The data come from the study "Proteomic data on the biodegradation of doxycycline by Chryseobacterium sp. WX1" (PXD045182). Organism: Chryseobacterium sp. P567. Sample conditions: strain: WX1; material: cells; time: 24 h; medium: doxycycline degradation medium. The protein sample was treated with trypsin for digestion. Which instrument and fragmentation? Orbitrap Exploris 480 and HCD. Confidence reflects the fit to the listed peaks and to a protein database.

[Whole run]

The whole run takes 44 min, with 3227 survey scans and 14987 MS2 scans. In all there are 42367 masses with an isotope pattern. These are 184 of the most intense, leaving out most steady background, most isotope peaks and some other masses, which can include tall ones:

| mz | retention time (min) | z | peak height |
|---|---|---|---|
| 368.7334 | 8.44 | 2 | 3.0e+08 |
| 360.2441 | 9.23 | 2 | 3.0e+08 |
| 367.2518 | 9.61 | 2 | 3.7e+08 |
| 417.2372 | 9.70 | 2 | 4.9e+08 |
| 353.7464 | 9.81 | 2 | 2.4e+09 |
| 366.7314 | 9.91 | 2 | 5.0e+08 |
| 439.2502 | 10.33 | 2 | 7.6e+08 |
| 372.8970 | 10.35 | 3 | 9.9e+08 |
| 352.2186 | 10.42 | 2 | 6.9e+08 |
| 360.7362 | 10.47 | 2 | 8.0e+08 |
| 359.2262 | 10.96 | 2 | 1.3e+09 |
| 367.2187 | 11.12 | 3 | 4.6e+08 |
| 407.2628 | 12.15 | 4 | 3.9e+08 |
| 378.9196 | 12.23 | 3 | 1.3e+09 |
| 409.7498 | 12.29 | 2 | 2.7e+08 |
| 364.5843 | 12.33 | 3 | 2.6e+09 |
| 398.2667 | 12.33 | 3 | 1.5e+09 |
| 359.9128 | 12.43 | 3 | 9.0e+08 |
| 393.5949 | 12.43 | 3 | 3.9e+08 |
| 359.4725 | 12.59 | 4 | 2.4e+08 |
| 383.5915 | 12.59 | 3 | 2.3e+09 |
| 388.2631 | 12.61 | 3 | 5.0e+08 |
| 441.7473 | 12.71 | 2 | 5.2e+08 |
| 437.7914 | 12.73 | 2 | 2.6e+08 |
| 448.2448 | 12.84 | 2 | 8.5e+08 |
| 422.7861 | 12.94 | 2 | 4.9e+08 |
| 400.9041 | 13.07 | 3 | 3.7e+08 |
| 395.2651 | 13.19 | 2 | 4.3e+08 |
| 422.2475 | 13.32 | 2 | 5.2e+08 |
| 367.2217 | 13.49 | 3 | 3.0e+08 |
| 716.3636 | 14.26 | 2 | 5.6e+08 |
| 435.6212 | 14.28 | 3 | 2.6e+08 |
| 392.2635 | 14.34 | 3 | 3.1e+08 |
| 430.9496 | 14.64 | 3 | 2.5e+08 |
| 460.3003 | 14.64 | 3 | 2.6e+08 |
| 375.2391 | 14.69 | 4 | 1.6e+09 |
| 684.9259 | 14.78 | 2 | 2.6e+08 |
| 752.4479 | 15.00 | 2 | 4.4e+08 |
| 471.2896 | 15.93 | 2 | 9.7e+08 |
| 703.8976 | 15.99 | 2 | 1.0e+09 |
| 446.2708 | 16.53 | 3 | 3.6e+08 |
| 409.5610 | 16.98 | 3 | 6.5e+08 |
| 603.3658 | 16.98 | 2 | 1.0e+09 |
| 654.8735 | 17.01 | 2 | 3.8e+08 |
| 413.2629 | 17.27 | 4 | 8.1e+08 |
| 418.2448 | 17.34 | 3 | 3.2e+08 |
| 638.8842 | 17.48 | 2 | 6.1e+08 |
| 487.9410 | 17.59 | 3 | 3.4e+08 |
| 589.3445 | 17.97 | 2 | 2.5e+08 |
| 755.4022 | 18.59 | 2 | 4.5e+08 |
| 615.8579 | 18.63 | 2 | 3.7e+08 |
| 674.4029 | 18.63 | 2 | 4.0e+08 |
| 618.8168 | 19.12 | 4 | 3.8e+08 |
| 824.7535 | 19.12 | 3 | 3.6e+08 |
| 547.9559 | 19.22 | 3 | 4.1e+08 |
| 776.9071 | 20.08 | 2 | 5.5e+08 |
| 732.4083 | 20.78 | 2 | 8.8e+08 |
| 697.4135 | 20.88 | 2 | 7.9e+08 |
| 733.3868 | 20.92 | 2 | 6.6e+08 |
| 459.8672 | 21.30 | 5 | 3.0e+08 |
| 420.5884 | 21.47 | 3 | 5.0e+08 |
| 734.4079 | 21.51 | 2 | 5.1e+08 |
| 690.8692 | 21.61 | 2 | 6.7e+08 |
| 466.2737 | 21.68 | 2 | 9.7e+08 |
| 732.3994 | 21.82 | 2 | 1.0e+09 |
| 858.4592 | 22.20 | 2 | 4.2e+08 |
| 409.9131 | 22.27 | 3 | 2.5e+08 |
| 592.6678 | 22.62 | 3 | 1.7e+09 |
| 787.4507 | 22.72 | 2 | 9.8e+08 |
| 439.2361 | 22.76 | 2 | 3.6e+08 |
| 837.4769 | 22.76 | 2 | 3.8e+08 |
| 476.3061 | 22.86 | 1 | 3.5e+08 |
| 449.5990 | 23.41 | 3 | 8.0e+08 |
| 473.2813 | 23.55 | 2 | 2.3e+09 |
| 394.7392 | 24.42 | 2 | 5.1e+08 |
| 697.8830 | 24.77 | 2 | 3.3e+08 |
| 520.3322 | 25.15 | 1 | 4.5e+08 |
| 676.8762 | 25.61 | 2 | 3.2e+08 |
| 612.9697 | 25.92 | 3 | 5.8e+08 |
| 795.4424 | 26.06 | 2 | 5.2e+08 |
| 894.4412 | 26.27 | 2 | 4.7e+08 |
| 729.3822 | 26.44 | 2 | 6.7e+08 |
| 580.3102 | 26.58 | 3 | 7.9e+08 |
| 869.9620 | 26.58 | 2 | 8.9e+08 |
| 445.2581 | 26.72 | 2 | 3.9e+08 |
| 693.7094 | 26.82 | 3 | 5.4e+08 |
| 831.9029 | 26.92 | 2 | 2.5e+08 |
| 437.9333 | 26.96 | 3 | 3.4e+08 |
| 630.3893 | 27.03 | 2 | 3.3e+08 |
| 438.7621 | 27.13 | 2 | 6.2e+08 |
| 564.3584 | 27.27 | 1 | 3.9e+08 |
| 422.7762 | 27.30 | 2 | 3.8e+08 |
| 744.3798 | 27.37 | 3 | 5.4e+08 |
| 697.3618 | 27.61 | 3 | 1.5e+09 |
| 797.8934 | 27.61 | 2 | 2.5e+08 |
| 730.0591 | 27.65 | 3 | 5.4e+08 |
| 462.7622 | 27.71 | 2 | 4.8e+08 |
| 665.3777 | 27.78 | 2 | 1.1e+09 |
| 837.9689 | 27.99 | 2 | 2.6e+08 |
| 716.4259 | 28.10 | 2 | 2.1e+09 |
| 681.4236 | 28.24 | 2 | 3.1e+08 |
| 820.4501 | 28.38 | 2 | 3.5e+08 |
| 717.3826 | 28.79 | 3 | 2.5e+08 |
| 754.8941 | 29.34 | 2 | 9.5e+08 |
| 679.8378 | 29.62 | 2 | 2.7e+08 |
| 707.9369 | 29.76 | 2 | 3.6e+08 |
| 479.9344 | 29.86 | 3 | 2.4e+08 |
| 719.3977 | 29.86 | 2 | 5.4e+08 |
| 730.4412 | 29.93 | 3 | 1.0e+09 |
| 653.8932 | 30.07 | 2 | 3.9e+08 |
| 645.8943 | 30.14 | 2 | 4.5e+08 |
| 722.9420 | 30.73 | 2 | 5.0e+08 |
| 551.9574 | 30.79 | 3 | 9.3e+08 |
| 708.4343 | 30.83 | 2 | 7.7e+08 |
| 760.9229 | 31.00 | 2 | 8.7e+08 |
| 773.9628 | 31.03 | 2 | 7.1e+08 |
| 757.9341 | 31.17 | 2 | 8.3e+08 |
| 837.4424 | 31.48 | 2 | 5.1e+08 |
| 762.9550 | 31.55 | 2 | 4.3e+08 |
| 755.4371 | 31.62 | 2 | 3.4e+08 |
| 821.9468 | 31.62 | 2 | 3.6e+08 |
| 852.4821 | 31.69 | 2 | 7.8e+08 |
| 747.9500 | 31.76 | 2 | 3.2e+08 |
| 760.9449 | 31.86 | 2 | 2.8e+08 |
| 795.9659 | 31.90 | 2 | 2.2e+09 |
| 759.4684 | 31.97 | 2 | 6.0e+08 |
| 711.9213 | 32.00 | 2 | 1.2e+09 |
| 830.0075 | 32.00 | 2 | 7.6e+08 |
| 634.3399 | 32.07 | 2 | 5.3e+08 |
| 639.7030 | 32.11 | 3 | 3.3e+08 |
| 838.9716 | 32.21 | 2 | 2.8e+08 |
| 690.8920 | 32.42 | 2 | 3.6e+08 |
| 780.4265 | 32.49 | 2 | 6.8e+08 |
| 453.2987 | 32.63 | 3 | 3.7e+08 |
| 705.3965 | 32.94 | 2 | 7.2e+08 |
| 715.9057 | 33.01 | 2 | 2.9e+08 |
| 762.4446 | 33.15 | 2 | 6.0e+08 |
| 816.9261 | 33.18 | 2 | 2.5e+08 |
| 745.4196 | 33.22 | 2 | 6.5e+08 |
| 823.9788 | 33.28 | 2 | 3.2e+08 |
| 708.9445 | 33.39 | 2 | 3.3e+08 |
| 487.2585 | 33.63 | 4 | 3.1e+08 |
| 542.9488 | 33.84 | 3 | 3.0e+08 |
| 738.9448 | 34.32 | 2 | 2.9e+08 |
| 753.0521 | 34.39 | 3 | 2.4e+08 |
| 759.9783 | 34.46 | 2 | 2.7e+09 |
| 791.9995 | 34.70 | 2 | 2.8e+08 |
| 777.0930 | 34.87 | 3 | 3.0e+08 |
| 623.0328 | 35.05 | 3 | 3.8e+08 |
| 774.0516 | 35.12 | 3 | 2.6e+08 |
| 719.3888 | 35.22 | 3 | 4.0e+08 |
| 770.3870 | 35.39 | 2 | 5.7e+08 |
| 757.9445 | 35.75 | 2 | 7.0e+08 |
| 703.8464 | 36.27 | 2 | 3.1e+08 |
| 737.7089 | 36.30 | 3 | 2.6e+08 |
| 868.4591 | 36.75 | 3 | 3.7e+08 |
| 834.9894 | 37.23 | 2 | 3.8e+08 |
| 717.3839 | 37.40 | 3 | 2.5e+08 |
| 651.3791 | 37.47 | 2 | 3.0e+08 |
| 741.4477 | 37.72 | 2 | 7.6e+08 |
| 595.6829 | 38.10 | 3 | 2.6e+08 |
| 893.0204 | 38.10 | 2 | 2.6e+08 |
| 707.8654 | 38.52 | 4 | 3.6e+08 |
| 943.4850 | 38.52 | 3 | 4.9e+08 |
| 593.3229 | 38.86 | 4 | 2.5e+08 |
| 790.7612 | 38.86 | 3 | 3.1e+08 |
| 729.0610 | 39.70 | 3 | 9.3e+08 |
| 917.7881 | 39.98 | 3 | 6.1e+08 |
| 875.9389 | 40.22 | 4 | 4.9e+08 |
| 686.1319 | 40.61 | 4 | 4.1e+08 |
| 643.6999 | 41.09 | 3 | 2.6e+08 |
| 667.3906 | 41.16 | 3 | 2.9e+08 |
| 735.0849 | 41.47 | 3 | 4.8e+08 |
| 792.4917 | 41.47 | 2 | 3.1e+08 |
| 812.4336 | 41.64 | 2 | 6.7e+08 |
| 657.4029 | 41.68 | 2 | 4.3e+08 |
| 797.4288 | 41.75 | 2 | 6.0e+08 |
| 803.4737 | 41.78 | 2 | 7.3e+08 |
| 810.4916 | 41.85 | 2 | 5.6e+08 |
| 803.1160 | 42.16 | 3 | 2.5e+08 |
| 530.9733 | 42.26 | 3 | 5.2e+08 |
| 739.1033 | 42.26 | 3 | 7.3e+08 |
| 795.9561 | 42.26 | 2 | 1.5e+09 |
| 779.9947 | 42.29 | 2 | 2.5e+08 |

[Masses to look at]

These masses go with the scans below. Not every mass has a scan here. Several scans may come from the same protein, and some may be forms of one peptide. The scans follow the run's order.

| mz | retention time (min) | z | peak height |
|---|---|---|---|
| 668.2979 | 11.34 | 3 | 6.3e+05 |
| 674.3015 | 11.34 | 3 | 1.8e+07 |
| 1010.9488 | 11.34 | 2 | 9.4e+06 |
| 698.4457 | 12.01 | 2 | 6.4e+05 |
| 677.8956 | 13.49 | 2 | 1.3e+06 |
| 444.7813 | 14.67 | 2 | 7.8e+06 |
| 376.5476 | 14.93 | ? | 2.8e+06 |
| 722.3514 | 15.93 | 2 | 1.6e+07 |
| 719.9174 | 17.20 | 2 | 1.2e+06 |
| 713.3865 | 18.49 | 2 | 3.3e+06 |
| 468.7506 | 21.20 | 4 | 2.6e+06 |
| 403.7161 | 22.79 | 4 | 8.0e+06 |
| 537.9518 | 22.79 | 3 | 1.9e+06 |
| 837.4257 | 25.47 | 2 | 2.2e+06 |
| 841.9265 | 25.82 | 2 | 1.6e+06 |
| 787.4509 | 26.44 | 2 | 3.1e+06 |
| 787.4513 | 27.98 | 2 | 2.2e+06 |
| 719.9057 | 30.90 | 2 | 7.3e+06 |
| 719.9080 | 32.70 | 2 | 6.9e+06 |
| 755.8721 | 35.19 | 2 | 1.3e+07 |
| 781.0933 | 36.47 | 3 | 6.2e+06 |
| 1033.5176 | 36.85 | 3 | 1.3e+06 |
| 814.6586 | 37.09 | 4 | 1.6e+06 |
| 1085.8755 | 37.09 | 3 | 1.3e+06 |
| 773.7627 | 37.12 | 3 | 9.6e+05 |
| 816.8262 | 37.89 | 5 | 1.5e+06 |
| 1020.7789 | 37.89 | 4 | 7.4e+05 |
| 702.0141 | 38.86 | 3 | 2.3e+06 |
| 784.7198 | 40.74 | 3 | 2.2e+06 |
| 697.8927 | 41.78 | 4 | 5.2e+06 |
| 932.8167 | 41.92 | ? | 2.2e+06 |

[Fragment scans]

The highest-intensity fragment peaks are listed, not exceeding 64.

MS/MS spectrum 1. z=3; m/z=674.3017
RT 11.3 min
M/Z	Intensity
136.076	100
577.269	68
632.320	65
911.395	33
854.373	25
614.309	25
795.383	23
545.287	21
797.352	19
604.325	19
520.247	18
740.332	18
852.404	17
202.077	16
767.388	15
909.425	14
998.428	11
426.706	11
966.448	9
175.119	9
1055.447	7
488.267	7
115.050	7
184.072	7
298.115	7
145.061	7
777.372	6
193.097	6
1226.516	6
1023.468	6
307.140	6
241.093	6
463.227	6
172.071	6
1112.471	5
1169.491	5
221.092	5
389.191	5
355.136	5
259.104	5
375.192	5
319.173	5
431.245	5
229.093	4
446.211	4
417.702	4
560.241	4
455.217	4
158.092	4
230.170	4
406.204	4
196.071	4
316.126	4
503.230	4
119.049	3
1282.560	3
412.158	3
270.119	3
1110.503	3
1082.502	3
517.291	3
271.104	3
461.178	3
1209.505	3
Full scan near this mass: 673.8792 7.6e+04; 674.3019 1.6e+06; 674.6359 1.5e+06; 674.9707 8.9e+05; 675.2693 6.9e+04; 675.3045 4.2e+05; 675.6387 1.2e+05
Match: (tmt)-GGSGGSYGGGGSGGGYGGGSGSR (confidence 99%)
Protein: Keratin, type I cytoskeletal 9 (KRT9, P35527, Homo sapiens) (or a close relative), a common contaminant
Peak assignments: 115.050 = int(GG), 136.076 = imm Y, 145.061 = int(GS), 158.092 = y1-NH3, 172.071 = int(GGG), 175.119 = y1, 193.097 = int(YG-CO), 221.092 = int(YG), 229.093 = int(GGGG), 230.170 = whole tag, 259.104 = int(GSGG), 319.173 = y3, 406.204 = y4, 431.245 = b3, 463.227 = y5, 488.267 = b4, 517.291 = a5, 520.247 = y6, 545.287 = b5, 560.241 = y7-NH3, 577.269 = y7, 604.325 = a6, 614.309 = b6-H2O, 632.320 = b6, 740.332 = y8, 767.388 = a7, 777.372 = b7-H2O, 795.383 = b7, 797.352 = y9, 852.404 = b8, 854.373 = y10, 909.425 = b9, 911.395 = y11, 966.448 = b10, 998.428 = y12, 1023.468 = b11, 1055.447 = y13, 1082.502 = a12, 1110.503 = b12, 1112.471 = y14, 1169.491 = y15, 1226.516 = y16

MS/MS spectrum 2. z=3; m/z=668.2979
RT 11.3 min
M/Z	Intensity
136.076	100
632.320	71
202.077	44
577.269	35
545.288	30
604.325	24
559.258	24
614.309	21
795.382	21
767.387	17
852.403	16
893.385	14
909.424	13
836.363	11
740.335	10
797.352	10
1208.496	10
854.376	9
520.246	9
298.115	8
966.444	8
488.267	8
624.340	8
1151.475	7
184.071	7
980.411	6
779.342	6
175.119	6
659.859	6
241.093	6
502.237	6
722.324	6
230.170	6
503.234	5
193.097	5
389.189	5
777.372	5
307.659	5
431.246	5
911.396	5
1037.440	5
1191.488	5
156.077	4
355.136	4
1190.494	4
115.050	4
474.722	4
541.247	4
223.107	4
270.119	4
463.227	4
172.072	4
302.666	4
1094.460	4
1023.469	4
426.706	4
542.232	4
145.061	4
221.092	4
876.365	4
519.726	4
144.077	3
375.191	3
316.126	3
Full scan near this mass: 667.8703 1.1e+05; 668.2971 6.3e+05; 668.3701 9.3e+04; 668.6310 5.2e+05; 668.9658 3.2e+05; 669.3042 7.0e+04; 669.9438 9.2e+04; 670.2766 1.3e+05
Compared with scan 1, this peptide measures about 18.01 Da lighter. Recurring here: scan 1's y1, y5, y6, y7, y8, y9, y10 and y11. Moved by the same mass: scan 1's y12 to 980.411, y13 to 1037.440, y14 to 1094.460, y15 to 1151.475, y16 to 1208.496.
Match: (tmt)-GGSGGSYGGGGS(-h2o)GGGYGGGSGSR (confidence 60%); (tmt)-GGSGGSYGGGGSGGGYGGGSGS(-h2o)R (confidence 10%); (tmt)-GGSGGSYGGGGSGGGYGGGS(-h2o)GSR (confidence 10%)
Protein: Keratin, type I cytoskeletal 9 (KRT9, P35527, Homo sapiens) (or a close relative), a common contaminant, if the peptide is right
Peak assignments, taking the likeliest candidate: 115.050 = int(GG), 136.076 = imm Y, 145.061 = int(GS), 172.072 = int(GGG), 175.119 = y1, 184.071 = int(GGS(-h2o)), 193.097 = int(YG-CO), 221.092 = int(YG), 230.170 = whole tag, 241.093 = int(GGGS(-h2o)), 431.246 = b3, 463.227 = y5, 488.267 = b4, 502.237 = y6-H2O, 520.246 = y6, 545.288 = b5, 559.258 = y7-H2O, 577.269 = y7, 604.325 = a6, 614.309 = b6-H2O, 632.320 = b6, 722.324 = y8-H2O, 740.335 = y8, 767.387 = a7, 777.372 = b7-H2O, 779.342 = y9-H2O, 795.382 = b7, 797.352 = y9, 836.363 = y10-H2O, 852.403 = b8, 854.376 = y10, 893.385 = y11-H2O, 909.424 = b9, 911.396 = y11, 966.444 = b10, 980.411 = y12, 1023.469 = b11, 1037.440 = y13, 1094.460 = y14, 1151.475 = y15, 1190.494 = y16-H2O, 1191.488 = y16-H2O iso1, 1208.496 = y16

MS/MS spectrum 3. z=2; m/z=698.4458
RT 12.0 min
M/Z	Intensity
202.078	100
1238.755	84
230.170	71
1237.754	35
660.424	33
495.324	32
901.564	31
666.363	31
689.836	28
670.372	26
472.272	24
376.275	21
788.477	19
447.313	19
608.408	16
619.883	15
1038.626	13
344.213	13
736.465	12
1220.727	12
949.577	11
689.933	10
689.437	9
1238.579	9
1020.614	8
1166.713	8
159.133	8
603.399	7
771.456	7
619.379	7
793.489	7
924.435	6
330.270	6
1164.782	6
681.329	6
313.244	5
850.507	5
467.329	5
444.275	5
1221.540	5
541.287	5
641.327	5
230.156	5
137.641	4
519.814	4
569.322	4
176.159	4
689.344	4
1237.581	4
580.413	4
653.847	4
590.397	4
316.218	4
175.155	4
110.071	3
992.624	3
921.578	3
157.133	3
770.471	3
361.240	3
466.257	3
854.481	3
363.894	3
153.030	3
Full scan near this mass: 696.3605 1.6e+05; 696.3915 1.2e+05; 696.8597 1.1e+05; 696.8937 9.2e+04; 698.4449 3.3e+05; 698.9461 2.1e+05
Match: K(tmt)HLQGGVAK(tmt) (confidence 80%); (tmt)-KHLQGGVAK(tmt) (confidence 15%)
Protein: Small ribosomal subunit protein bS16 (rpsP, A0A411DJU2, Chryseobacterium indologenes)
Peak assignments, taking the likeliest candidate: 110.071 = imm H, 230.170 = whole tag, 330.270 = a1, 376.275 = y1, 447.313 = y2, 467.329 = a2, 495.324 = b2, 519.814 = y8++, 580.413 = a3, 590.397 = b3-H2O, 603.399 = y4, 608.408 = b3, 660.424 = y5, 689.437 = precursor-H2O++, 689.933 = precursor-NH3++, 736.465 = b4, 771.456 = y6-NH3, 788.477 = y6, 793.489 = b5, 850.507 = b6, 901.564 = y7, 921.578 = a7, 949.577 = b7, 992.624 = a8, 1020.614 = b8, 1038.626 = y8

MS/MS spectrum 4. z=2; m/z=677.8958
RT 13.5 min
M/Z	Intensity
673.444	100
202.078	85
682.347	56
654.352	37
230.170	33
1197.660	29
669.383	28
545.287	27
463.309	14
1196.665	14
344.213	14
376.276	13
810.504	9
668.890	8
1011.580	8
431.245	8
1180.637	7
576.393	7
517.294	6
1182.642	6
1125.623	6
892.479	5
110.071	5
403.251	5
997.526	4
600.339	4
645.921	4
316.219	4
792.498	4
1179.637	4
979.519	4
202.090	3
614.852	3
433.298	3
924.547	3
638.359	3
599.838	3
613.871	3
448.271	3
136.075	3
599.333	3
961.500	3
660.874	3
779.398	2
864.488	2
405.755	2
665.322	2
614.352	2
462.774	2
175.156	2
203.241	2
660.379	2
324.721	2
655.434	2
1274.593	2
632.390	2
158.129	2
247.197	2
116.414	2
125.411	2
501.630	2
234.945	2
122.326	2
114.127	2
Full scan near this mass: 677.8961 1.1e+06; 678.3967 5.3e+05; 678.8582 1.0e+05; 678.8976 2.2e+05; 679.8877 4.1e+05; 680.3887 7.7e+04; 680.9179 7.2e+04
Match: (tmt)-NSNHPLSK(tmt) (confidence 99%)
Protein: HAD family hydrolase (EU348_13235, A0A411DP57, Chryseobacterium indologenes)
Peak assignments: 110.071 = imm H, 230.170 = whole tag, 316.219 = a1, 344.213 = b1, 376.276 = y1, 403.251 = a2, 405.755 = y5++, 431.245 = b2, 462.774 = y6++, 463.309 = y2, 517.294 = a3, 545.287 = b3, 576.393 = y3, 654.352 = a4, 655.434 = y4-H2O, 665.322 = b4-NH3, 668.890 = precursor-H2O++, 669.383 = precursor-NH3++, 673.444 = y4, 682.347 = b4, 779.398 = b5, 792.498 = y5-H2O, 810.504 = y5, 864.488 = a6, 892.479 = b6, 924.547 = y6, 961.500 = b7-H2O, 979.519 = b7, 1011.580 = y7

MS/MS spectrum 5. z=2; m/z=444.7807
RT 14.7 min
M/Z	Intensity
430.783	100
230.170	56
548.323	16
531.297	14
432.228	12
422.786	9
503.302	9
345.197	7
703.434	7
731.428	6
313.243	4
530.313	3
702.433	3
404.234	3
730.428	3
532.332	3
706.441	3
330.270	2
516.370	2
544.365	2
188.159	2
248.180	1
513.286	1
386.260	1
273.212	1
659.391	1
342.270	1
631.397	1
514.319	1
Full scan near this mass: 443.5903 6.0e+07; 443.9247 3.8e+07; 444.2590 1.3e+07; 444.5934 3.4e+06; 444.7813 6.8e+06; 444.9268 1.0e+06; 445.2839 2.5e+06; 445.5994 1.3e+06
Match: unassigned

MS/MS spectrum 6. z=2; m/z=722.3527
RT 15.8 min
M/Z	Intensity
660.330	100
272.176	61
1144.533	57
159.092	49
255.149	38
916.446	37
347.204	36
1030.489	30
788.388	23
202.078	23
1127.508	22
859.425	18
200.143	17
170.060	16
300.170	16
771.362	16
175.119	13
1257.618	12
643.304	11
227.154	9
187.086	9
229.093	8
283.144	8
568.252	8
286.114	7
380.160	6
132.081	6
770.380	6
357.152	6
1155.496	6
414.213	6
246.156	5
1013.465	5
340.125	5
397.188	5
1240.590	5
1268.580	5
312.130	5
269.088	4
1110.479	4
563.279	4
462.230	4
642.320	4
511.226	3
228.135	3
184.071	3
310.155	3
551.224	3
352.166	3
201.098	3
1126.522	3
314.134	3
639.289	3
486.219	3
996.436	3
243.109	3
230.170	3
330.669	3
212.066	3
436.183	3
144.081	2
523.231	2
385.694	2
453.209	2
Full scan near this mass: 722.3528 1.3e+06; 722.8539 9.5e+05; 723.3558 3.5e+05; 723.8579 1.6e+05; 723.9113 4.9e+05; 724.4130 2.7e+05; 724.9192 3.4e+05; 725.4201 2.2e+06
Match: WLNNGAQPTDTAR (confidence 99%)
Protein: Small ribosomal subunit protein bS16 (rpsP, A0A411DJU2, Chryseobacterium indologenes)
Peak assignments: 159.092 = imm W, 175.119 = y1, 201.098 = int(NN-CO), 228.135 = int(LN), 229.093 = int(NN), 243.109 = int(NGA), 246.156 = y2, 272.176 = a2, 286.114 = int(NNG), 300.170 = b2, 314.134 = int(PTD), 330.669 = y6++, 347.204 = y3, 357.152 = int(NNGA), 385.694 = y7-H2O++, 397.188 = b3-NH3, 414.213 = b3, 462.230 = y4, 486.219 = int(PTDTA), 511.226 = b4-NH3, 563.279 = y5, 568.252 = b5-NH3, 639.289 = b6-NH3, 642.320 = y6-H2O, 643.304 = y6-NH3, 660.330 = y6, 770.380 = y7-H2O, 771.362 = y7-NH3, 788.388 = y7, 859.425 = y8, 916.446 = y9, 1013.465 = y10-NH3, 1030.489 = y10, 1126.522 = y11-H2O, 1127.508 = y11-NH3, 1144.533 = y11, 1240.590 = y12-NH3, 1257.618 = y12

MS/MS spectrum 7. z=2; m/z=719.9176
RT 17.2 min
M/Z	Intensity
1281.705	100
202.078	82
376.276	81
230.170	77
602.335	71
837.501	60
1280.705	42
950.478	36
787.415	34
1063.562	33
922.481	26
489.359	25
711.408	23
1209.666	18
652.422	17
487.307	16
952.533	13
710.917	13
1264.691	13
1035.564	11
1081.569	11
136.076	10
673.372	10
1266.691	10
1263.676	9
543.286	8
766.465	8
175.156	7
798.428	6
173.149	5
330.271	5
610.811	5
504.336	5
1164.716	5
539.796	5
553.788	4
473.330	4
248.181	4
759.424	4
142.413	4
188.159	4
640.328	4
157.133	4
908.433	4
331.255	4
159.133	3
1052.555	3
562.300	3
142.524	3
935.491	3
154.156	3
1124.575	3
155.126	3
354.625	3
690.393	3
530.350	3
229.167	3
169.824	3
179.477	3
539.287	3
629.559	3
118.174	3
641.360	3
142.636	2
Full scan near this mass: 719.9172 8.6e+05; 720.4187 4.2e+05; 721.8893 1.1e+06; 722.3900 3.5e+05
Match: K(tmt)EDANYIK(tmt) (confidence 85%); (tmt)-KEDANYIK(tmt) (confidence 10%)
Protein: LysM peptidoglycan-binding domain-containing protein (EU348_17210, A0A411DU55, Chryseobacterium indologenes)
Peak assignments, taking the likeliest candidate: 136.076 = imm Y, 230.170 = whole tag, 330.271 = a1, 376.276 = y1, 487.307 = b2, 489.359 = y2, 602.335 = b3, 652.422 = y3, 673.372 = b4, 710.917 = precursor-H2O++, 711.408 = precursor-NH3++, 759.424 = a5, 766.465 = y4, 787.415 = b5, 837.501 = y5, 922.481 = a6, 950.478 = b6, 952.533 = y6, 1035.564 = a7, 1063.562 = b7, 1081.569 = y7

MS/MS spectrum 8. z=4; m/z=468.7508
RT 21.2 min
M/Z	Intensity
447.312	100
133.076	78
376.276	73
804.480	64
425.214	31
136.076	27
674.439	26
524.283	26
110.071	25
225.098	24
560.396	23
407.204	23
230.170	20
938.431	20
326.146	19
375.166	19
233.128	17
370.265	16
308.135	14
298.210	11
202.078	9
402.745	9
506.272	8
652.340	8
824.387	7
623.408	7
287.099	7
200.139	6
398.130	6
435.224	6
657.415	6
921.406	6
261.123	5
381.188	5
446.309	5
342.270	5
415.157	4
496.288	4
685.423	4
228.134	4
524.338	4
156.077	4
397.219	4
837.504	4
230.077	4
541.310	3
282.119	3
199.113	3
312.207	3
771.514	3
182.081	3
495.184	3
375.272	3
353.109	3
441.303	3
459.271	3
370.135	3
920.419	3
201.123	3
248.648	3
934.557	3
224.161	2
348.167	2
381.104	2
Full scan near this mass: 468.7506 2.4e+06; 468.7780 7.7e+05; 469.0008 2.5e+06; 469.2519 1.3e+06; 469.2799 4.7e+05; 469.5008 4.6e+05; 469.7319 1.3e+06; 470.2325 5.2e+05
Match: SHTVVQGDNPYNIAK(tmt) (confidence 99%)
Protein: LysM peptidoglycan-binding domain-containing protein (EU348_17210, A0A411DU55, Chryseobacterium indologenes)
Peak assignments: 110.071 = imm H, 136.076 = imm Y, 200.139 = int(VQ-CO), 201.123 = int(TV), 224.161 = y2++, 225.098 = b2, 228.134 = int(VQ), 230.077 = int(DN), 230.170 = whole tag, 233.128 = int(PY-CO), 261.123 = int(PY), 287.099 = int(GDN), 308.135 = b3-H2O, 326.146 = b3, 375.166 = int(NPY), 376.276 = y1, 397.219 = a4, 407.204 = b4-H2O, 415.157 = int(QGDN), 425.214 = b4, 447.312 = y2, 459.271 = y6-NH3++, 496.288 = a5, 506.272 = b5-H2O, 524.283 = b5, 560.396 = y3, 652.340 = b6, 657.415 = y4-NH3, 674.439 = y4, 824.387 = b8, 837.504 = y5, 920.419 = b9-H2O, 921.406 = b9-NH3, 934.557 = y6, 938.431 = b9

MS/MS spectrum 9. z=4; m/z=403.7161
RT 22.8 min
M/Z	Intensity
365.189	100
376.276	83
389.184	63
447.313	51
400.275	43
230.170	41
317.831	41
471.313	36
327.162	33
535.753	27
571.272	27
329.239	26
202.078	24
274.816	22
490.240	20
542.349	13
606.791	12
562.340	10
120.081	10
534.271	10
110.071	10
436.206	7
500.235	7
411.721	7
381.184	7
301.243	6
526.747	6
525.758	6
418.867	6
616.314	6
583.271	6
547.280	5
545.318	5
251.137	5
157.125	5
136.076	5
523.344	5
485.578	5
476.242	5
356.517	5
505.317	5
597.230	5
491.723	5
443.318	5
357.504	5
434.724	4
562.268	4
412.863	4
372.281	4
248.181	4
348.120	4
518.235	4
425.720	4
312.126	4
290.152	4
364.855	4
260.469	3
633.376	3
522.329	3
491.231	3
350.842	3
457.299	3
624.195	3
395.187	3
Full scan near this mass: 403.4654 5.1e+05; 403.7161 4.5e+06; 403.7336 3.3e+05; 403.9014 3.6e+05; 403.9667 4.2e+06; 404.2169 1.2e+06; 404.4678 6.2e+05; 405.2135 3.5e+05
Match: (tmt)-VAAAAQAEADAK(tmt), carrying a calcium ion in place of two protons (+37.947 Da) at an undetermined site (confidence 90%)
Protein: Small ribosomal subunit protein bS16 (rpsP, A0A411DJU2, Chryseobacterium indologenes)
Peak assignments: 230.170 = whole tag, 301.243 = a1, 329.239 = b1, 372.281 = a2, 376.276 = y1, 400.275 = b2, 436.206 = y6++, 443.318 = a3, 447.313 = y2, 471.313 = b3, 491.231 = y7-H2O++, 491.723 = y7-NH3++, 500.235 = y7++, 526.747 = y8-H2O++, 535.753 = y8++, 542.349 = b4, 545.318 = y3-NH3, 562.268 = y9-H2O++, 562.340 = y3, 571.272 = y9++, 606.791 = y10++, 633.376 = y4

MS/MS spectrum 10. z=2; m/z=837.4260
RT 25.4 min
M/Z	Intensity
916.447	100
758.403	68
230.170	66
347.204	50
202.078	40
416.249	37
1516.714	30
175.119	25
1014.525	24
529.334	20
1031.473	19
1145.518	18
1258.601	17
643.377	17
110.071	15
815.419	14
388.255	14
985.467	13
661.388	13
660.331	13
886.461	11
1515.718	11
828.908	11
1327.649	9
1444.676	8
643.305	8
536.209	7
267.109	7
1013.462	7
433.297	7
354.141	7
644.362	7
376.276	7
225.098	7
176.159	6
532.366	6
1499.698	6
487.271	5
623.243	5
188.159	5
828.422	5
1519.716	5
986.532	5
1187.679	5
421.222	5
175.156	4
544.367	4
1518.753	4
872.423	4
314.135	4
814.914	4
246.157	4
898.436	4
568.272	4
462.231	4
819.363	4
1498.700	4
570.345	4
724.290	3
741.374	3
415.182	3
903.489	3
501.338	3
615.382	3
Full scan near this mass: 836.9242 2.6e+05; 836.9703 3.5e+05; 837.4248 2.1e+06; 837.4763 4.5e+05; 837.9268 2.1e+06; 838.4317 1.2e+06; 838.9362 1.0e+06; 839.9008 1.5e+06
Compared with scan 6, this peptide measures about 230.15 Da heavier. Recurring here: scan 6's y1, y2, y3, y4, y6 and y9.
Match: (tmt)-WLNN(deam)GAQPTDTAR (confidence 99%)
Protein: Small ribosomal subunit protein bS16 (rpsP, A0A411DJU2, Chryseobacterium indologenes)
Peak assignments: 175.119 = y1, 230.170 = whole tag, 246.157 = y2, 314.135 = int(PTD), 347.204 = y3, 388.255 = a1, 415.182 = int(PTDT), 416.249 = b1, 462.231 = y4, 501.338 = a2, 529.334 = b2, 615.382 = a3, 643.305 = y6-NH3, 643.377 = b3, 660.331 = y6, 741.374 = b4-NH3, 758.403 = b4, 815.419 = b5, 828.422 = precursor-H2O++, 828.908 = precursor-NH3++, 886.461 = b6, 898.436 = y9-H2O, 916.447 = y9, 1013.462 = y10-H2O, 1014.525 = b7, 1031.473 = y10, 1145.518 = y11, 1258.601 = y12, 1327.649 = b10

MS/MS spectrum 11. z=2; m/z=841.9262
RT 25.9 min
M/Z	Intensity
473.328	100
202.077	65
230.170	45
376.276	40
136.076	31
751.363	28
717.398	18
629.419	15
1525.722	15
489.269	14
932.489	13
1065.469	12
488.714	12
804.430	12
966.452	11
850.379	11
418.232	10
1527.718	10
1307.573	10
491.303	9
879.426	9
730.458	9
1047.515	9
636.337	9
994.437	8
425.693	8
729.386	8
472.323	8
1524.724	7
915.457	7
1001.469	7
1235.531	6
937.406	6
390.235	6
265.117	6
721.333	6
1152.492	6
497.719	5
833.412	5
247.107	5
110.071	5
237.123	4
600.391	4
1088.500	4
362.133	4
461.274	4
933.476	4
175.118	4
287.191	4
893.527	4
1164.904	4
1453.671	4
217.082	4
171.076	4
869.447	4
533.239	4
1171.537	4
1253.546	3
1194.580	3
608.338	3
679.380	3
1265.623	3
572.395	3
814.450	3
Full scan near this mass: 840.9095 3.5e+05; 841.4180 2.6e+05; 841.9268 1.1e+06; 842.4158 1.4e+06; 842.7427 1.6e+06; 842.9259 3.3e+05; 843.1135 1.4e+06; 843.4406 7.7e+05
Match: (tmt)-GMAFN(deam)QSPEDK(tmt) (confidence 99%)
Protein: HAD family hydrolase (EU348_13235, A0A411DP57, Chryseobacterium indologenes)
Peak assignments: 230.170 = whole tag, 287.191 = b1, 376.276 = y1, 390.235 = a2, 418.232 = b2, 461.274 = a3, 489.269 = b3, 491.303 = y2, 608.338 = a4, 636.337 = b4, 717.398 = y4, 751.363 = b5, 804.430 = y5, 833.412 = precursor-NH3++, 879.426 = b6, 915.457 = y6-NH3, 932.489 = y6, 966.452 = b7, 1047.515 = y7, 1194.580 = y8, 1265.623 = y9, 1307.573 = b10

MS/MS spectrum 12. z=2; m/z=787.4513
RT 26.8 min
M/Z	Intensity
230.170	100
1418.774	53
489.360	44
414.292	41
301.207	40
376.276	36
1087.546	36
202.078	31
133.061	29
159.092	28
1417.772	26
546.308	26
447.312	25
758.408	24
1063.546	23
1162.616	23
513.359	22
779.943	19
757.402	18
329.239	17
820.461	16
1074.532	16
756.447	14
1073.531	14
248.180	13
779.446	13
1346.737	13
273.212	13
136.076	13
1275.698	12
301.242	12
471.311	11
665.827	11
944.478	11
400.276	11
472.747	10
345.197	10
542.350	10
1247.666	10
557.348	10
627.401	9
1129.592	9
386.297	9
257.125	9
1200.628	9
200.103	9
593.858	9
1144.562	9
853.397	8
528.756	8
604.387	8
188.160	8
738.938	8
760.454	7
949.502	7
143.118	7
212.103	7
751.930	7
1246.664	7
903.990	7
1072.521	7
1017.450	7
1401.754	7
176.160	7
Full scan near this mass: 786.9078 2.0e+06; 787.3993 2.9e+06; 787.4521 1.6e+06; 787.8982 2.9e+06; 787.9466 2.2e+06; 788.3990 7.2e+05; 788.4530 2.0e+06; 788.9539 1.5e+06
Relative to scan 9, the neutral mass is about 37.95 Da lighter. Shared peaks include that scan's b1, b2, b3, b4, y1 and y2.
Match: (tmt)-VAAAAQAEADAK(tmt) (confidence 90%)
Protein: Small ribosomal subunit protein bS16 (rpsP, A0A411DJU2, Chryseobacterium indologenes)
Peak assignments: 230.170 = whole tag, 301.242 = a1, 329.239 = b1, 376.276 = y1, 400.276 = b2, 447.312 = y2, 471.311 = b3, 472.747 = y7-NH3++, 542.350 = b4

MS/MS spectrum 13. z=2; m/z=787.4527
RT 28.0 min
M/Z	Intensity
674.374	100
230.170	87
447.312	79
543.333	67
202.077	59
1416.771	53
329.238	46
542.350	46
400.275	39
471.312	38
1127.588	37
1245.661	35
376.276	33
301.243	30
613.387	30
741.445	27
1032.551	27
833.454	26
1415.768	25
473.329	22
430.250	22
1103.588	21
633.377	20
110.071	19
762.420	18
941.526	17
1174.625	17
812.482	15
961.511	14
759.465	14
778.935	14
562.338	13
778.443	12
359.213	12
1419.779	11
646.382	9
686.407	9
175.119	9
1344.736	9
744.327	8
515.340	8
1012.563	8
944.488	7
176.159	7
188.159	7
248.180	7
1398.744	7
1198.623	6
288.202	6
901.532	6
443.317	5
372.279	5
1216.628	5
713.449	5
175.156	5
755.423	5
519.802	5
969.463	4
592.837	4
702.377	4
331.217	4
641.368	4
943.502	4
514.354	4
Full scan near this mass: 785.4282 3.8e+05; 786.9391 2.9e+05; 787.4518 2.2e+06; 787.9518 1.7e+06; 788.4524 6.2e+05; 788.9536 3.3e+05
The same precursor as scan 12. The peaks in common include that scan's b1, b2, b3, b4, y1 and y2.
Match: (tmt)-VAAAAQAEADAK(tmt) (confidence 99%)
Protein: Small ribosomal subunit protein bS16 (rpsP, A0A411DJU2, Chryseobacterium indologenes)
Peak assignments: 230.170 = whole tag, 301.243 = a1, 329.238 = b1, 372.279 = a2, 376.276 = y1, 400.275 = b2, 443.317 = a3, 447.312 = y2, 471.312 = b3, 514.354 = a4, 542.350 = b4, 562.338 = y3, 613.387 = b5, 633.377 = y4, 713.449 = a6, 741.445 = b6, 762.420 = y5, 778.443 = precursor-H2O++, 778.935 = precursor-NH3++, 812.482 = b7, 833.454 = y6, 941.526 = b8, 943.502 = y7-H2O, 944.488 = y7-NH3, 961.511 = y7, 1012.563 = b9, 1032.551 = y8, 1103.588 = y9, 1127.588 = b10, 1174.625 = y10, 1198.623 = b11, 1245.661 = y11

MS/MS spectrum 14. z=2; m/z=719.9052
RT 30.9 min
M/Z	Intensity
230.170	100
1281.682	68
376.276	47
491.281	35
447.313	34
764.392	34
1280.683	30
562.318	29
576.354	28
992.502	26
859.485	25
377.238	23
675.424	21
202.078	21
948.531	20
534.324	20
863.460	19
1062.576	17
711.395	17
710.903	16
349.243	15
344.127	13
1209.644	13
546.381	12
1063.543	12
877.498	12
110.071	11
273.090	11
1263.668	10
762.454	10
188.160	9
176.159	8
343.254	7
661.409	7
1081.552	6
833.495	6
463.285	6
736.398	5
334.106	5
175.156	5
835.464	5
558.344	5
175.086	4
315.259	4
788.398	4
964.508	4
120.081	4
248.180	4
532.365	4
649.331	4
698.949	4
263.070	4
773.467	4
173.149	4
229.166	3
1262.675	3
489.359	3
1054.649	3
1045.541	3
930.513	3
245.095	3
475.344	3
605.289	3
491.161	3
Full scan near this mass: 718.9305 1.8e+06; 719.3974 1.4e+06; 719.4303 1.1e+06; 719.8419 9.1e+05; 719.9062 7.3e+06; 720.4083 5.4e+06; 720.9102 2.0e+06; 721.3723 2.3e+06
Match: (tmt)-FNAW(ox)VEAK(tmt) (confidence 90%)
Protein: Small ribosomal subunit protein bS16 (rpsP, A0A411DJU2, Chryseobacterium indologenes)
Peak assignments: 120.081 = imm F, 230.170 = whole tag, 349.243 = a1, 376.276 = y1, 377.238 = b1, 447.313 = y2, 463.285 = a2, 491.281 = b2, 534.324 = a3, 558.344 = y3-H2O, 562.318 = b3, 576.354 = y3, 675.424 = y4, 710.903 = precursor-H2O++, 711.395 = precursor-NH3++, 736.398 = a4, 764.392 = b4, 835.464 = a5, 859.485 = y5-H2O, 863.460 = b5, 877.498 = y5, 948.531 = y6, 964.508 = a6, 992.502 = b6, 1062.576 = y7, 1063.543 = b7

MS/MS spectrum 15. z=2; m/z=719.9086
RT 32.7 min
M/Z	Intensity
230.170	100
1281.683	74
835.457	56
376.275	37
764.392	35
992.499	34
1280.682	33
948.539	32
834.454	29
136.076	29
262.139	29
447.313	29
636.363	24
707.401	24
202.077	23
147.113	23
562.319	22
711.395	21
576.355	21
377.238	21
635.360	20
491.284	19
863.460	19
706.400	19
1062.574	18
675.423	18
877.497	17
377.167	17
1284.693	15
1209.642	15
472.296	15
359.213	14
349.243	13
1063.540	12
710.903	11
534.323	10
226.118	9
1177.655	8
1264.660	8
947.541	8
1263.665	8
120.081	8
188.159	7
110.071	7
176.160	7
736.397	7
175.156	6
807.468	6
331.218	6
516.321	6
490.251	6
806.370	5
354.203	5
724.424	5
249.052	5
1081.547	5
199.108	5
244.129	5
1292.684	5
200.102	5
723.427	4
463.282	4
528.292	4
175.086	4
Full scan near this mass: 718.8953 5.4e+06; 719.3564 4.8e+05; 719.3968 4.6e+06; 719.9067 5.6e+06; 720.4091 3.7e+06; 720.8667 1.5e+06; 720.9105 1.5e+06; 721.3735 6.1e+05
The same precursor as scan 14, but 2 min later. Shared peaks include scan 14's b7, y1, y2, y3, y4, y5, y6 and y7.
Match: (tmt)-FNAW(ox)VEAK(tmt) (confidence 90%)
Protein: Small ribosomal subunit protein bS16 (rpsP, A0A411DJU2, Chryseobacterium indologenes)
Peak assignments: 120.081 = imm F, 230.170 = whole tag, 349.243 = a1, 376.275 = y1, 377.238 = b1, 447.313 = y2, 463.282 = a2, 491.284 = b2, 534.323 = a3, 562.319 = b3, 576.355 = y3, 675.423 = y4, 710.903 = precursor-H2O++, 711.395 = precursor-NH3++, 736.397 = a4, 764.392 = b4, 863.460 = b5, 877.497 = y5, 948.539 = y6, 992.499 = b6, 1062.574 = y7, 1063.540 = b7

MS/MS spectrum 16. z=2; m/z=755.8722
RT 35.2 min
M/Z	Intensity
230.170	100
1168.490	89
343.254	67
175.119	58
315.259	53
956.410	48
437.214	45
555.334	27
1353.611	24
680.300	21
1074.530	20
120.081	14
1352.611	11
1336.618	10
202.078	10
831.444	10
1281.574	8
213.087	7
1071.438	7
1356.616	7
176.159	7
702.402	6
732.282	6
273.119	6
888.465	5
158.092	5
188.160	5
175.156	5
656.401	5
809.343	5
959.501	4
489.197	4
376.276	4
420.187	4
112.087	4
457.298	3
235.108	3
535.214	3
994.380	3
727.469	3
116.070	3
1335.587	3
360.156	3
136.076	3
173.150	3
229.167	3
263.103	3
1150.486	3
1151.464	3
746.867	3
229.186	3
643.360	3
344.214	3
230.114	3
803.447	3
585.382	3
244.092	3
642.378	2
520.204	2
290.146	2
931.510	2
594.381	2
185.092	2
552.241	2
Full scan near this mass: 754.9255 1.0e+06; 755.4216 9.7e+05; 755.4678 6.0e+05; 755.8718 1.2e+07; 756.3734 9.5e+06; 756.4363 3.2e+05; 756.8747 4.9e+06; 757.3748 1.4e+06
Match: (tmt)-LPDFEGADFDR (confidence 99%)
Protein: TssN family type VI secretion system protein (EU348_11195, A0A411DMX2, Chryseobacterium indologenes)
Peak assignments: 112.087 = imm R-NH3, 120.081 = imm F, 158.092 = y1-NH3, 175.119 = y1, 185.092 = int(PD-CO), 213.087 = int(PD), 230.170 = whole tag, 235.108 = int(DF-CO), 244.092 = int(GAD), 263.103 = int(DF), 273.119 = y2-NH3, 290.146 = y2, 315.259 = a1, 343.254 = b1, 360.156 = int(PDF), 420.187 = y3-NH3, 437.214 = y3, 489.197 = int(PDFE), 535.214 = y4-NH3, 552.241 = y4, 555.334 = b3, 680.300 = y6, 702.402 = b4, 746.867 = precursor-H2O++, 803.447 = a5, 809.343 = y7, 831.444 = b5, 888.465 = b6, 931.510 = a7, 956.410 = y8, 959.501 = b7, 1071.438 = y9, 1074.530 = b8, 1150.486 = y10-H2O, 1151.464 = y10-NH3, 1168.490 = y10, 1336.618 = b10

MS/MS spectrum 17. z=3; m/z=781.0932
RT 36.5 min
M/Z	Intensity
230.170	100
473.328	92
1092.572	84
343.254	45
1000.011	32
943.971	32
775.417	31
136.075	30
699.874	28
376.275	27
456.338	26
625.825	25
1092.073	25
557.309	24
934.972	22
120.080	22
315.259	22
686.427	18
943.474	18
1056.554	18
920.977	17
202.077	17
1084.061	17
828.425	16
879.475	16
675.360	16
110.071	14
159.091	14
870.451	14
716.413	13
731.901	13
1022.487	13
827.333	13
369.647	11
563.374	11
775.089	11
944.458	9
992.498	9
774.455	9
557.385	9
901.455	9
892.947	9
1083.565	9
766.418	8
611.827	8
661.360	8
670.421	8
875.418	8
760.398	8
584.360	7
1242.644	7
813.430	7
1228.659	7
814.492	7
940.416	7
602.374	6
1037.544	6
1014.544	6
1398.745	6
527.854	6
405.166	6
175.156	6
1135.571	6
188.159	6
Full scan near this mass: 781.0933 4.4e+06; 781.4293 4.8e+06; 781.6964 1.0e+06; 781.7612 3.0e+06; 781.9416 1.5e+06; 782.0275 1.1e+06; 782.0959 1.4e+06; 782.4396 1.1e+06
Match: no confident match

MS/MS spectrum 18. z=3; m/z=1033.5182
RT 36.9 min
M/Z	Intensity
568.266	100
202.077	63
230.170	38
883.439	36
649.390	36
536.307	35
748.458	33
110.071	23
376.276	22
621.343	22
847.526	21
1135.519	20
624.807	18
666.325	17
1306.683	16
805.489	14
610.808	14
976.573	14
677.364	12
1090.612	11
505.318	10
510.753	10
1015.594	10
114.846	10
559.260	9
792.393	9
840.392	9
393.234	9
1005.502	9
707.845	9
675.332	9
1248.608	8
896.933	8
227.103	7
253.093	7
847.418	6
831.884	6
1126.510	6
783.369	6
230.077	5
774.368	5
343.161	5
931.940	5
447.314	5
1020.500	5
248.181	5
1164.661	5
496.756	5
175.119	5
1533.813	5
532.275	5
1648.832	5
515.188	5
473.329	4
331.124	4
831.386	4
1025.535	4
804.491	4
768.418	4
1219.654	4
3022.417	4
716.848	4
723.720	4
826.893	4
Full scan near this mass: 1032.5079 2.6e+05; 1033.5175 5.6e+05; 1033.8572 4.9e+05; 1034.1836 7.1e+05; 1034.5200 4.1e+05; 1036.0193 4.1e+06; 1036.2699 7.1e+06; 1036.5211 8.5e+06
Match: (tmt)-YIDFDHDITTN(deam)NISENEVVIC(cam)K(tmt) (confidence 98%)
Protein: TssN family type VI secretion system protein (EU348_11195, A0A411DMX2, Chryseobacterium indologenes)
Peak assignments: 110.071 = imm H, 230.077 = int(N(deam)N), 230.170 = whole tag, 253.093 = int(DH), 331.124 = int(TN(deam)N), 343.161 = int(N(deam)NI), 376.276 = y1, 393.234 = b1, 510.753 = b6++, 515.188 = int(DFDH), 536.307 = y2, 559.260 = b7-H2O++, 568.266 = b7++, 621.343 = b3, 624.807 = b8++, 649.390 = y3, 666.325 = b9-H2O++, 675.332 = b9++, 716.848 = b10-H2O++, 748.458 = y4, 768.418 = b4, 774.368 = b11-H2O++, 783.369 = b11++, 831.386 = b12-H2O++, 831.884 = b12-NH3++, 840.392 = b12++, 847.526 = y5, 883.439 = b5, 896.933 = b13++, 931.940 = b14-NH3++, 976.573 = y6, 1020.500 = b6, 1090.612 = y7, 1126.510 = b17++, 1135.519 = b7, 1219.654 = y8, 1248.608 = b8, 1306.683 = y9, 1533.813 = y11, 1648.832 = y12

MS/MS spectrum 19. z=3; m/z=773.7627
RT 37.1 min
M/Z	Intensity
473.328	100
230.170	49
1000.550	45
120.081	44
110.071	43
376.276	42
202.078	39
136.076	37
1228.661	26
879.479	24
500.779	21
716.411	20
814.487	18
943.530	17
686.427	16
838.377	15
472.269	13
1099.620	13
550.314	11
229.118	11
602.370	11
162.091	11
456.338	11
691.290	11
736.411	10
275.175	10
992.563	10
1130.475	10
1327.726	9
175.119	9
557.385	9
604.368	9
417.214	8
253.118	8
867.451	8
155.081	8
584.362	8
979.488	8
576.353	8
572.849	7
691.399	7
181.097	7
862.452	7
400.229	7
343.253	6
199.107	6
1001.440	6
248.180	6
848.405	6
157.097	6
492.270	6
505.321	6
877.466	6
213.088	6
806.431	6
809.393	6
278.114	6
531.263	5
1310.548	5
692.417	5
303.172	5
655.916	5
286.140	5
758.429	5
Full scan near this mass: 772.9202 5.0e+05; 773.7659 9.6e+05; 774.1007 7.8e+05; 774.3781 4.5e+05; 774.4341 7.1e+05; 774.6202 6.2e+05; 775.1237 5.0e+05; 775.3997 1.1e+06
Match: (tmt)-LITEQEGVEVIYNEPK(tmt) (confidence 99%)
Protein: Uncharacterized protein (EU348_13520, A0A411DU85, Chryseobacterium indologenes)
Peak assignments: 136.076 = imm Y, 157.097 = int(GV), 229.118 = int(VE), 230.170 = whole tag, 278.114 = int(YN), 286.140 = int(EGV), 343.253 = b1, 376.276 = y1, 456.338 = b2, 473.328 = y2, 557.385 = b3, 584.362 = y3-H2O, 602.370 = y3, 686.427 = b4, 716.411 = y4, 814.487 = b5, 862.452 = y5-NH3, 879.479 = y5, 943.530 = b6, 992.563 = y6, 1000.550 = b7, 1099.620 = b8, 1228.661 = b9, 1327.726 = b10

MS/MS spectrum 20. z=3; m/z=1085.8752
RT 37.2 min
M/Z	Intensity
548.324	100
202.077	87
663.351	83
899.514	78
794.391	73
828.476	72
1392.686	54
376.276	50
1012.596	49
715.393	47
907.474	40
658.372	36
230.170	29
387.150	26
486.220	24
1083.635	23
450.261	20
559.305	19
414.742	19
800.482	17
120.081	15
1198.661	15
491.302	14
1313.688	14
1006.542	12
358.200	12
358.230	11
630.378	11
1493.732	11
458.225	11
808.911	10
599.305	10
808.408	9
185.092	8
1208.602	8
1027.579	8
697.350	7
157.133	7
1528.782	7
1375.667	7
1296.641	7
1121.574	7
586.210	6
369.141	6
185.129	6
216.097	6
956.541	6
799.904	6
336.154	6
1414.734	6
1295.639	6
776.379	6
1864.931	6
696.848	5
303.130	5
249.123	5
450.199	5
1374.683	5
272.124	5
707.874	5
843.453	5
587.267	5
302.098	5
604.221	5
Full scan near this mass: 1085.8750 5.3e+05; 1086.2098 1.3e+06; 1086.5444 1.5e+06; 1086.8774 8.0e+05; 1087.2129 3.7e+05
Match: (tmt)-QSNVGIAIADDTNSFTPSSDVIMN(deam)GDK(tmt) (confidence 99%)
Protein: HAD family hydrolase (EU348_13235, A0A411DP57, Chryseobacterium indologenes)
Peak assignments: 120.081 = imm F, 157.133 = int(IA-CO), 185.092 = int(PS), 185.129 = int(IA), 216.097 = int(TN), 230.170 = whole tag, 249.123 = int(FT), 272.124 = int(PSS), 302.098 = int(ADD), 303.130 = int(TNS), 336.154 = int(SFT), 358.230 = b1, 376.276 = y1, 387.150 = int(PSSD), 450.199 = int(TNSF), 486.220 = int(PSSDV), 491.302 = y2, 548.324 = y3, 559.305 = b3, 599.305 = int(PSSDVI), 630.378 = a4, 658.372 = b4, 663.351 = y4, 696.848 = y11++, 697.350 = y11++ iso1, 715.393 = b5, 776.379 = y5-H2O, 794.391 = y5, 800.482 = a6, 828.476 = b6, 899.514 = b7, 907.474 = y6, 1006.542 = y7, 1012.596 = b8, 1083.635 = b9, 1121.574 = y8, 1198.661 = b10, 1208.602 = y9, 1295.639 = y10, 1296.641 = y10 iso1, 1313.688 = b11, 1374.683 = y11-H2O, 1375.667 = y11-NH3, 1392.686 = y11, 1414.734 = b12, 1493.732 = y12, 1528.782 = b13

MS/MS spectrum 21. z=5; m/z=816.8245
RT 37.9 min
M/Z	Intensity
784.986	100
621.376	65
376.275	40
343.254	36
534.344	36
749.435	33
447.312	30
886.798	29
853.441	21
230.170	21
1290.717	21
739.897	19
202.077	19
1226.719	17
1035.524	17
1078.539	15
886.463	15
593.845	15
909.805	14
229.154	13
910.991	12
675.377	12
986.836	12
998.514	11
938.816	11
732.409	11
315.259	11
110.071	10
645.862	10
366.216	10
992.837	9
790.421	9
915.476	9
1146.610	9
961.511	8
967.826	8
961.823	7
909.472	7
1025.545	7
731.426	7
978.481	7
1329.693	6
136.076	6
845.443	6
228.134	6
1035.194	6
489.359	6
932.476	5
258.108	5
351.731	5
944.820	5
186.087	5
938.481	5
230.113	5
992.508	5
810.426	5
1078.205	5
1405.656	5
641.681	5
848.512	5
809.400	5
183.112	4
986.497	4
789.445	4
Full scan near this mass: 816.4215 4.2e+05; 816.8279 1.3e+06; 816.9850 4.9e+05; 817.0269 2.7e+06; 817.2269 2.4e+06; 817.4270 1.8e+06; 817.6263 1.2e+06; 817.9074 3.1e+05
Match: (tmt)-K(tmt)DIENQYETQITQIEHEVSSSGQEVQSSAK(tmt) (confidence 99%)
Protein: Keratin, type I cytoskeletal 9 (KRT9, P35527, Homo sapiens) (or a close relative), a common contaminant
Peak assignments: 110.071 = imm H, 136.076 = imm Y, 186.087 = int(GQ), 228.134 = int(VQ), 230.113 = int(TQ), 230.170 = whole tag, 258.108 = int(QE), 351.731 = b2++, 366.216 = y5-H2O++, 376.275 = y1, 447.312 = y2, 534.344 = y3, 593.845 = b6++, 621.376 = y4, 675.377 = b7++, 731.426 = y5-H2O, 732.409 = y5-NH3, 739.897 = b8++, 749.435 = y5, 790.421 = b9++, 810.426 = b16+++, 845.443 = b10-H2O++, 853.441 = b17+++, 886.463 = b18+++, 886.798 = b18+++ iso1, 910.991 = b11++, 915.476 = b19+++, 961.511 = b12++, 992.508 = b22+++, 992.837 = b22+++ iso1, 1025.545 = b13++, 1035.194 = b23+++, 1035.524 = b23+++ iso1, 1078.205 = b24+++, 1078.539 = b24+++ iso1, 1146.610 = b15++

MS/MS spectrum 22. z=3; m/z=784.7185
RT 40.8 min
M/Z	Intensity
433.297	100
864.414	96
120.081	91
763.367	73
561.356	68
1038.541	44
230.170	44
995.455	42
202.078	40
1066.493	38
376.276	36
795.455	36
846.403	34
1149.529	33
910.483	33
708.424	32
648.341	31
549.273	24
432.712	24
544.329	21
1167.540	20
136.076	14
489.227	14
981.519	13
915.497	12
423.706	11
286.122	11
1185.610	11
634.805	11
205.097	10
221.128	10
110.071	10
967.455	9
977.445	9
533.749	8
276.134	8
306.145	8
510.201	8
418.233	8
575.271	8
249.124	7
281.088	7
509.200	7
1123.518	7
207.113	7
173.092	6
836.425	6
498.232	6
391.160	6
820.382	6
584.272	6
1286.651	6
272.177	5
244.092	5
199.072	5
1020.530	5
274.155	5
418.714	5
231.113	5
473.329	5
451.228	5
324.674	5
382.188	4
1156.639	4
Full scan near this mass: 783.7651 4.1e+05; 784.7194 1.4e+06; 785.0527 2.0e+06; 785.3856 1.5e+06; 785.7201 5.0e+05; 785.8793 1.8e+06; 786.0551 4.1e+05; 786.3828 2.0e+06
Match: (tmt)-GMMVDTMATFGADSFQGK(tmt) (confidence 99%)
Protein: Spore maturation protein (EG352_15220, A0A1Z3W6D3, Chryseobacterium indologenes)
Peak assignments: 120.081 = imm F, 173.092 = int(AT), 205.097 = int(FG), 221.128 = int(TF-CO), 230.170 = whole tag, 231.113 = int(TF-H2O), 244.092 = int(GAD), 249.124 = int(TF), 276.134 = int(FQ), 306.145 = int(TFG), 376.276 = y1, 391.160 = int(FGAD), 418.233 = b2, 433.297 = y2, 544.329 = y3-NH3, 549.273 = b3, 561.356 = y3, 648.341 = b4, 708.424 = y4, 763.367 = b5, 795.455 = y5, 836.425 = a6, 846.403 = b6-H2O, 864.414 = b6, 910.483 = y6, 967.455 = a7, 977.445 = b7-H2O, 981.519 = y7, 995.455 = b7, 1020.530 = y8-H2O, 1038.541 = y8, 1066.493 = b8, 1149.529 = b9-H2O, 1167.540 = b9, 1185.610 = y9, 1286.651 = y10

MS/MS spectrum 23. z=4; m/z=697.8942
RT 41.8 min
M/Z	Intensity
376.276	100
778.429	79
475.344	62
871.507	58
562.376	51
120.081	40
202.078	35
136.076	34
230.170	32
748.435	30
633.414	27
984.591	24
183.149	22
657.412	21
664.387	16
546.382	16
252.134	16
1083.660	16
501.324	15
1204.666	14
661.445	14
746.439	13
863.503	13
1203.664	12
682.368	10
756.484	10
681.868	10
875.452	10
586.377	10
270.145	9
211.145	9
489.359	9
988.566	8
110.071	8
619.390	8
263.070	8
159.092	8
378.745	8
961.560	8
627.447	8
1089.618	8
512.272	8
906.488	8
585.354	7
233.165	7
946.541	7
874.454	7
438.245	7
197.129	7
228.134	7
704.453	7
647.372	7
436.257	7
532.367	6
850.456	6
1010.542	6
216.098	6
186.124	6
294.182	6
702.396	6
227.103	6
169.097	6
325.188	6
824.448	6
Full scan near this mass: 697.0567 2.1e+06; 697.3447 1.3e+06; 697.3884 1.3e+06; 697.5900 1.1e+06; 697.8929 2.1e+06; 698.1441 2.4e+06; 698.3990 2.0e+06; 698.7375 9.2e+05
Match: (tmt)-LGTYNPITNPATIELNVDSAVK(tmt) (confidence 99%)
Protein: Small ribosomal subunit protein bS16 (rpsP, A0A411DJU2, Chryseobacterium indologenes)
Peak assignments: 136.076 = imm Y, 230.170 = whole tag, 252.134 = int(PAT-H2O), 270.145 = int(PAT), 325.188 = int(NPI), 376.276 = y1, 475.344 = y2, 501.324 = b3, 512.272 = int(PATIE), 546.382 = y3, 633.414 = y4, 664.387 = b4, 748.435 = y5, 778.429 = b5, 961.560 = y7, 988.566 = b7, 1089.618 = b8, 1203.664 = b9, 1204.666 = b9 iso1

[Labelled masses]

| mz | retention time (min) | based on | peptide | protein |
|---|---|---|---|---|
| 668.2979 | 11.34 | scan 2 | (tmt)-GGSGGSYGGGGS(-h2o)GGGYGGGSGSR (uncertain) | KRT9 of Homo sapiens (or a close relative), a contaminant, if the peptide is right |
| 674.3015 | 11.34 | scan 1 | (tmt)-GGSGGSYGGGGSGGGYGGGSGSR | KRT9 of Homo sapiens (or a close relative), a contaminant |
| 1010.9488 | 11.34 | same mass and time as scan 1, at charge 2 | (tmt)-GGSGGSYGGGGSGGGYGGGSGSR | KRT9 of Homo sapiens (or a close relative), a contaminant |
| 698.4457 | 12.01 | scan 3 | K(tmt)HLQGGVAK(tmt) (site uncertain) | rpsP |
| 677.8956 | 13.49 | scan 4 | (tmt)-NSNHPLSK(tmt) | HAD family hydrolase (A0A411DP57) |
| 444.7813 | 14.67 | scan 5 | not assigned | - |
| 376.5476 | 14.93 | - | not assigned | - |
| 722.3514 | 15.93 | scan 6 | WLNNGAQPTDTAR | rpsP |
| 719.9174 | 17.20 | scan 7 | K(tmt)EDANYIK(tmt) (site uncertain) | LysM peptidoglycan-binding domain-containing protein (A0A411DU55) |
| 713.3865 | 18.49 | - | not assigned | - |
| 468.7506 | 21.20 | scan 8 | SHTVVQGDNPYNIAK(tmt) | LysM peptidoglycan-binding domain-containing protein (A0A411DU55) |
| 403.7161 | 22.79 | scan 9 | (tmt)-VAAAAQAEADAK(tmt) with a calcium ion in place of two protons (+37.947 Da) (unlocalised) | rpsP |
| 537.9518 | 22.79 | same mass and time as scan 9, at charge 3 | (tmt)-VAAAAQAEADAK(tmt) + a calcium ion in place of two protons (+37.947 Da) (site open) | rpsP |
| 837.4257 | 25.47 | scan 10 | (tmt)-WLNN(deam)GAQPTDTAR | rpsP |
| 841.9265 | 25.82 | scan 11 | (tmt)-GMAFN(deam)QSPEDK(tmt) | HAD family hydrolase (A0A411DP57) |
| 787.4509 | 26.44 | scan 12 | (tmt)-VAAAAQAEADAK(tmt) | rpsP |
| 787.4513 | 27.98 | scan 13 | (tmt)-VAAAAQAEADAK(tmt) | rpsP |
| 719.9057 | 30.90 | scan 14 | (tmt)-FNAW(ox)VEAK(tmt) | rpsP |
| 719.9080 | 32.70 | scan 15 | (tmt)-FNAW(ox)VEAK(tmt) | rpsP |
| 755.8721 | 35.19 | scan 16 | (tmt)-LPDFEGADFDR | TssN family type VI secretion system protein (A0A411DMX2) |
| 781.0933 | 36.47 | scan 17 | not assigned | - |
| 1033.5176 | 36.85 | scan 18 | (tmt)-YIDFDHDITTN(deam)NISENEVVIC(cam)K(tmt) | TssN family type VI secretion system protein (A0A411DMX2) |
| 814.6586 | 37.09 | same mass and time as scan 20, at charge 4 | (tmt)-QSNVGIAIADDTNSFTPSSDVIMN(deam)GDK(tmt) | HAD family hydrolase (A0A411DP57) |
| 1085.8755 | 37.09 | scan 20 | (tmt)-QSNVGIAIADDTNSFTPSSDVIMN(deam)GDK(tmt) | HAD family hydrolase (A0A411DP57) |
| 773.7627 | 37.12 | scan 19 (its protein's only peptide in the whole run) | (tmt)-LITEQEGVEVIYNEPK(tmt) | Uncharacterized protein (A0A411DU85) (rests on one peptide) |
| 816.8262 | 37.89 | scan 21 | (tmt)-K(tmt)DIENQYETQITQIEHEVSSSGQEVQSSAK(tmt) | KRT9 of Homo sapiens (or a close relative), a contaminant |
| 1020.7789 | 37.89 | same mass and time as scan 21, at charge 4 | (tmt)-K(tmt)DIENQYETQITQIEHEVSSSGQEVQSSAK(tmt) | KRT9 of Homo sapiens (or a close relative), a contaminant |
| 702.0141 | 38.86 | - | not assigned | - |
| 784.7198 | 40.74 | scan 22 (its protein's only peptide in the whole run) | (tmt)-GMMVDTMATFGADSFQGK(tmt) | Spore maturation protein (A0A1Z3W6D3) (rests on one peptide) |
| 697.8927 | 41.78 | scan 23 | (tmt)-LGTYNPITNPATIELNVDSAVK(tmt) | rpsP |
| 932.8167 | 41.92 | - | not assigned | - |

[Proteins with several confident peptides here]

- Scans 1 and 21: 2 peptides of Keratin, type I cytoskeletal 9 (KRT9, P35527, Homo sapiens), a common contaminant. These scans cover residues 339-368 and 491-513 of its 623 residues. Scan 2 may belong here too.
- Scans 3, 6, 9, 10, 12, 13, 14, 15 and 23: 5 peptides of Small ribosomal subunit protein bS16 (rpsP, A0A411DJU2, Chryseobacterium indologenes). These scans cover residues 37-71, 83-91, 103-110 and 144-155 of its 188 residues.
- Scans 4, 11 and 20: 3 peptides of HAD family hydrolase (EU348_13235, A0A411DP57, Chryseobacterium indologenes). These scans cover residues 532-539, 650-660 and 689-715 of its 792 residues.
- Scans 7 and 8: 2 peptides of LysM peptidoglycan-binding domain-containing protein (EU348_17210, A0A411DU55, Chryseobacterium indologenes). These scans cover residues 10-24 and 457-464 of its 643 residues.
- Scans 16 and 18: 2 peptides of TssN family type VI secretion system protein (EU348_11195, A0A411DMX2, Chryseobacterium indologenes). These scans cover residues 178-188 and 265-286 of its 300 residues.